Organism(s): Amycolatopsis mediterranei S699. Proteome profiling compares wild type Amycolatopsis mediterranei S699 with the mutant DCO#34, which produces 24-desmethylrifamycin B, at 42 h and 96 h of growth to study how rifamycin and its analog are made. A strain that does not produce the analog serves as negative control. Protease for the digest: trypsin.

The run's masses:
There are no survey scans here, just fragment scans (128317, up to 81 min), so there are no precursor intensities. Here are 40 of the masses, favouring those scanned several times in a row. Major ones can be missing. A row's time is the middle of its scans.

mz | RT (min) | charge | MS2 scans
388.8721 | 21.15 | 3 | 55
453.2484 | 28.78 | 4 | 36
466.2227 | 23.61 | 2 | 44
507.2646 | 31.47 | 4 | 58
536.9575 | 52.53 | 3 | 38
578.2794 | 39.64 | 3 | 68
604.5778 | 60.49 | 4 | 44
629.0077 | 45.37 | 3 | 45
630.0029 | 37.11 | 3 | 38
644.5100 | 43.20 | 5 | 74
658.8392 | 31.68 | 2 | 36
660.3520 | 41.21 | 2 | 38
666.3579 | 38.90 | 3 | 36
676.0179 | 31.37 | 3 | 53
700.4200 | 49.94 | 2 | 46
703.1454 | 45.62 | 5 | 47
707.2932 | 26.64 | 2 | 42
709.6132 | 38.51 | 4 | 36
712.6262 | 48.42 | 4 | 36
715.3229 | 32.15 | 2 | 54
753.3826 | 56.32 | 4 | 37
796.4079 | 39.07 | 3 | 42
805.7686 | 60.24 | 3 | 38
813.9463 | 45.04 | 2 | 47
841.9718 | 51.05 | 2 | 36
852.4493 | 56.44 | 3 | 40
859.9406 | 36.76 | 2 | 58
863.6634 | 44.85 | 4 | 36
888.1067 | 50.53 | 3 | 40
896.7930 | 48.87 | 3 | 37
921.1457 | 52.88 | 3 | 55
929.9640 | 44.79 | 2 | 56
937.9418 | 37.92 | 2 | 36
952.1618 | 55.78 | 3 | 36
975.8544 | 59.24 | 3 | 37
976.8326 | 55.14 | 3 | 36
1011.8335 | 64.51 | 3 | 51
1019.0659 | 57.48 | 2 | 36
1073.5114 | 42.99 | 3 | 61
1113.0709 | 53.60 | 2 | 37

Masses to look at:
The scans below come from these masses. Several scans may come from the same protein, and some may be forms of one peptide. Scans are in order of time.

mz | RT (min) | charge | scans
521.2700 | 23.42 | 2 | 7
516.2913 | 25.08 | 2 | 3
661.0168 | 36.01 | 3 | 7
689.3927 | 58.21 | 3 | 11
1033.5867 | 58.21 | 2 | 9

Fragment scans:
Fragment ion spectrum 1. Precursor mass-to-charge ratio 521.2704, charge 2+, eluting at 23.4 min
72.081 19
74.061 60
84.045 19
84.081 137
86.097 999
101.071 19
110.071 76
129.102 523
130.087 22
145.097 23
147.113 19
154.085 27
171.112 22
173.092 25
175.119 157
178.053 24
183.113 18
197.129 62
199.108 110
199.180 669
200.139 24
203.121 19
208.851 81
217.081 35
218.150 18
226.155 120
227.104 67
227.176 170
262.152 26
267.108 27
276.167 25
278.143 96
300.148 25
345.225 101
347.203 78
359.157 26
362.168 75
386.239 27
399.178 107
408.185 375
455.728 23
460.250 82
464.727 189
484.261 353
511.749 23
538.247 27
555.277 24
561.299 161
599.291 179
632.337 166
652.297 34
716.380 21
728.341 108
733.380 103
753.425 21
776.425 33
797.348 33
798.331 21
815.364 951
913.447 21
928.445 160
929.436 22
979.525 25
Assignments: {"y1 +R": 175.12, "y2 +T": 276.17, "y3 +A": 347.20, "y4 +H": 484.26, "y5 +D": 599.29, "y5(2+)": 300.15, "y6 +E": 728.34, "y7 +S": 815.36, "y7(2+)": 408.19, "y8 +L": 928.45, "y8(2+)": 464.73, "b2 +LL": 227.18, "y7-18": 797.35, "y7-17": 798.33, "y7-18(2+)": 399.18, "y8-18(2+)": 455.73, "a2": 199.18, "int(AT-28)": 145.10, "int(AT)": 173.09, "int(SE)": 217.08, "imm T": 74.06, "imm E-18": 84.05, "imm L/I": 86.10, "imm H": 110.07}
Rank 1: LLSEDHATR, 99%

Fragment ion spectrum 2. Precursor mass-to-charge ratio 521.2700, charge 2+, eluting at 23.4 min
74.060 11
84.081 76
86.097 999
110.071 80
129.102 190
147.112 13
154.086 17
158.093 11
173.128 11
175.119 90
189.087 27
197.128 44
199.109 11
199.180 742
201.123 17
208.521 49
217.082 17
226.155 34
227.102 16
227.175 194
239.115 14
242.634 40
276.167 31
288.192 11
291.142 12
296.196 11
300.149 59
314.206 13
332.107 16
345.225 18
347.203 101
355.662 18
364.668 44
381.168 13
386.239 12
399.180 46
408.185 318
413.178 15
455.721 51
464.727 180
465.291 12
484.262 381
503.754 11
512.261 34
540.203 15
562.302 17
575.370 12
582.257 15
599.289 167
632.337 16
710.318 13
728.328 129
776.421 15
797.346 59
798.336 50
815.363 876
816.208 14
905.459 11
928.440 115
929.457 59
Same precursor as scan 1 and at about the same time. The peaks in common include that scan's y4, y5, y5(2+), y6, y7, y7(2+), y8 and y8(2+).
Assignments: {"y1 +R": 175.12, "y2 +T": 276.17, "y3 +A": 347.20, "y4 +H": 484.26, "y4(2+)": 242.63, "y5 +D": 599.29, "y5(2+)": 300.15, "y6 +E": 728.33, "y6(2+)": 364.67, "y7 +S": 815.36, "y7(2+)": 408.19, "y8 +L": 928.44, "y8(2+)": 464.73, "b2 +LL": 227.18, "b3 +S": 314.21, "y1-17": 158.09, "y5-17": 582.26, "y5-18(2+)": 291.14, "y6-18": 710.32, "y6-18(2+)": 355.66, "y7-18": 797.35, "y7-17": 798.34, "y7-18(2+)": 399.18, "y8-18(2+)": 455.72, "b3-18": 296.20, "a2": 199.18, "precursor-18(2+)": 512.26, "int(LS-28)": 173.13, "int(SE-28)": 189.09, "int(LS)": 201.12, "int(SE)": 217.08, "int(SED)": 332.11, "imm T": 74.06, "imm L/I": 86.10, "imm H": 110.07}
Rank 1: LLSEDHATR, 99%

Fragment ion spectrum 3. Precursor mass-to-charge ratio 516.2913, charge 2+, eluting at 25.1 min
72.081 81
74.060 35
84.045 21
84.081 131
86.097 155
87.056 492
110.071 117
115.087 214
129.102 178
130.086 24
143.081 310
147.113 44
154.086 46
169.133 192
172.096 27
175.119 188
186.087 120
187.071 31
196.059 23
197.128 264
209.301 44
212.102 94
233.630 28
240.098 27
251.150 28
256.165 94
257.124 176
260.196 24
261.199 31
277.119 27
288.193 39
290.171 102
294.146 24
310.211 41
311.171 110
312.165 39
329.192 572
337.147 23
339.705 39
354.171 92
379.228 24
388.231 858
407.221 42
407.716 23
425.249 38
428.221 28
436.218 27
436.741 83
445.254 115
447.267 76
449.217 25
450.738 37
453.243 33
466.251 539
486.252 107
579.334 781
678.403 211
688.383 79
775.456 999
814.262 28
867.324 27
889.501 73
Assignments: {"y1 +R": 175.12, "y3 +PG": 329.19, "y4 +H": 466.25, "y5 +I": 579.33, "y5(2+)": 290.17, "y6 +V": 678.40, "y6(2+)": 339.71, "y7 +P": 775.46, "y7(2+)": 388.23, "y8 +N": 889.50, "y8(2+)": 445.25, "b2 +AA": 143.08, "b3 +N": 257.12, "b5 +PV": 453.24, "y3-17": 312.17, "y8-17(2+)": 436.74, "b3-17": 240.10, "b4-17": 337.15, "b5-17": 436.22, "a2": 115.09, "a5": 425.25, "int(PV-28)": 169.13, "int(AN)": 186.09, "int(PV)": 197.13, "int(NP)": 212.10, "int(IH)": 251.15, "int(PVI)": 310.21, "int(NPV)": 311.17, "int(PVIH)": 447.27, "imm V": 72.08, "imm L/I": 86.10, "imm N": 87.06, "imm H": 110.07}
Rank 1: AANPVIHPGR, 99%

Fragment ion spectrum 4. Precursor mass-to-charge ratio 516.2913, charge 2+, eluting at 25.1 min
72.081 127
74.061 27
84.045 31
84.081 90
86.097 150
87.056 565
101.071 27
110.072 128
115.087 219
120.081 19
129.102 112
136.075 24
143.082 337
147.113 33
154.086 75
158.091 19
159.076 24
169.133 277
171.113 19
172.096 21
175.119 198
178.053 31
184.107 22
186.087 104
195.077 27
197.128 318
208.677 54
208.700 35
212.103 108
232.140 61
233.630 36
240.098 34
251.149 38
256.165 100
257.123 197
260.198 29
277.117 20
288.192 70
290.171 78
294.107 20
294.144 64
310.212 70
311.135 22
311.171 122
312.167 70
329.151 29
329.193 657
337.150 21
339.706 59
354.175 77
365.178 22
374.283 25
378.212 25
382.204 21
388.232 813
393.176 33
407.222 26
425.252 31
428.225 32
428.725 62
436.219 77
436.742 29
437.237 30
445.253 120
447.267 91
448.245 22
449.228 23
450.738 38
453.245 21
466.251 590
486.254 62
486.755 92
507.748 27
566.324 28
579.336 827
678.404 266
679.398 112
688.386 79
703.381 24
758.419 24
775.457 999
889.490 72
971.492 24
Same precursor as scan 3 and at about the same time. Shared peaks include scan 3's y4, y5, y5(2+), y6, y6(2+), y7, y7(2+) and y8(2+).
Assignments: {"y1 +R": 175.12, "y2 +G": 232.14, "y3 +P": 329.19, "y4 +H": 466.25, "y5 +I": 579.34, "y5(2+)": 290.17, "y6 +V": 678.40, "y6(2+)": 339.71, "y7 +P": 775.46, "y7(2+)": 388.23, "y8(2+) +N": 445.25, "b2 +AA": 143.08, "b3 +N": 257.12, "b4 +P": 354.18, "b5 +V": 453.25, "b6 +I": 566.32, "b7 +H": 703.38, "y1-17": 158.09, "y3-17": 312.17, "y4-17": 449.23, "y8-17(2+)": 436.74, "b3-17": 240.10, "b4-17": 337.15, "b5-17": 436.22, "a2": 115.09, "a5": 425.25, "int(PV-28)": 169.13, "int(NP-28)": 184.11, "int(AN)": 186.09, "int(PV)": 197.13, "int(NP)": 212.10, "int(IH)": 251.15, "int(PVI)": 310.21, "int(NPV)": 311.17, "int(PVIH)": 447.27, "imm V": 72.08, "imm L/I": 86.10, "imm N": 87.06, "imm H": 110.07}
Rank 1: AANPVIHPGR, 99%

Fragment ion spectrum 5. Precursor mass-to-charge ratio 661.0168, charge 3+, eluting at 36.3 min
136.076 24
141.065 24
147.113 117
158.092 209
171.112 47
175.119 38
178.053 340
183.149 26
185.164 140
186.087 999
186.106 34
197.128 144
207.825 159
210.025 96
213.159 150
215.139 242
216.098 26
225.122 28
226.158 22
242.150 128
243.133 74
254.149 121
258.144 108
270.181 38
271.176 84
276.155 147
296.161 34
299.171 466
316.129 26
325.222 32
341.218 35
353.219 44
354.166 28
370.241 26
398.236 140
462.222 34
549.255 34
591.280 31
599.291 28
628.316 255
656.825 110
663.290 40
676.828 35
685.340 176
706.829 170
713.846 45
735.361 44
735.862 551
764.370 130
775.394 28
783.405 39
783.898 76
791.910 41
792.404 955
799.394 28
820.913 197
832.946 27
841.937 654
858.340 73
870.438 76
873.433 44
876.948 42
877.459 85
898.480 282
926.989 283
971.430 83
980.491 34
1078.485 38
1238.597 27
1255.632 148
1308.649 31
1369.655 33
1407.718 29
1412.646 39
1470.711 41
Assignments: -
Rank 1: no reliable match

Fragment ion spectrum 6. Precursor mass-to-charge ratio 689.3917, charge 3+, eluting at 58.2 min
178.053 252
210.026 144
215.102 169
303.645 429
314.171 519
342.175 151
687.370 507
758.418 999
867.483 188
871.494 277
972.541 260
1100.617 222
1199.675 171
Assignments: {"y6": 687.37, "y7 +A": 758.42, "y8 +L": 871.49, "y9 +T": 972.54, "y10 +Q": 1100.62, "y11 +V": 1199.68, "b2 +VD": 215.10, "b3 +V": 314.17, "b10": 867.48}
Rank 1: VDVIGGGAVVVQTLAEQLAAR, 90%

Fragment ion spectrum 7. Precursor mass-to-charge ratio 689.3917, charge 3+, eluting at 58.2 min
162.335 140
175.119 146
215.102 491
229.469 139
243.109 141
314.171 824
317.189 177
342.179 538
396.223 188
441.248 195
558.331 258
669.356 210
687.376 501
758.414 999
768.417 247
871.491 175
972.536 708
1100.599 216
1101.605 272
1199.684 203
The same precursor as scan 6 and at about the same time. Shared peaks include scan 6's b2, b3, y6, y7, y8, y9, y10 and y11.
Assignments: {"y1 +R": 175.12, "y3 +AA": 317.19, "y5 +QL": 558.33, "y6 +E": 687.38, "y7 +A": 758.41, "y8 +L": 871.49, "y9 +T": 972.54, "y10 +Q": 1100.60, "y11 +V": 1199.68, "b2 +VD": 215.10, "b3 +V": 314.17, "b8": 669.36, "b9 +V": 768.42, "int(GGGA)": 243.11, "y10+i": 1101.61}
Rank 1: VDVIGGGAVVVQTLAEQLAAR, 99%

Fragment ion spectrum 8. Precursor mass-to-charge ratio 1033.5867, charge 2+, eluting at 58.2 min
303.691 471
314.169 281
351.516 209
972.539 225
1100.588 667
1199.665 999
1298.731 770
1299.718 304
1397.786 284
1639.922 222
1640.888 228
Same neutral mass as scan 6, at another charge and at about the same time. The peaks in common include that scan's b3, y9 and y11.
Assignments: {"y9": 972.54, "y10 +Q": 1100.59, "y11 +V": 1199.67, "y12 +V": 1298.73, "y13 +V": 1397.79, "y17": 1639.92, "b3 +VDV": 314.17}
Rank 1: VDVIGGGAVVVQTLAEQLAAR, 90%

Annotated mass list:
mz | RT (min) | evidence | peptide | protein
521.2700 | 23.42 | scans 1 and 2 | LLSEDHATR | Ppx/GppA family phosphatase (A0A9R0P638)
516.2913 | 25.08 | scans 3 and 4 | AANPVIHPGR | Ppx/GppA family phosphatase (A0A9R0P638)
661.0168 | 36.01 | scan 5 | unlabelled | -
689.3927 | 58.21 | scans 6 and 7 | VDVIGGGAVVVQTLAEQLAAR | Ppx/GppA family phosphatase (A0A9R0P638)
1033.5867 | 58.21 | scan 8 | VDVIGGGAVVVQTLAEQLAAR | Ppx/GppA family phosphatase (A0A9R0P638)

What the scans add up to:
- Scans 1, 2, 3, 4, 6, 7 and 8: 3 peptides of Ppx/GppA family phosphatase (RAM_42090, A0A9R0P638). These scans cover residues 256-295 of its 317 residues.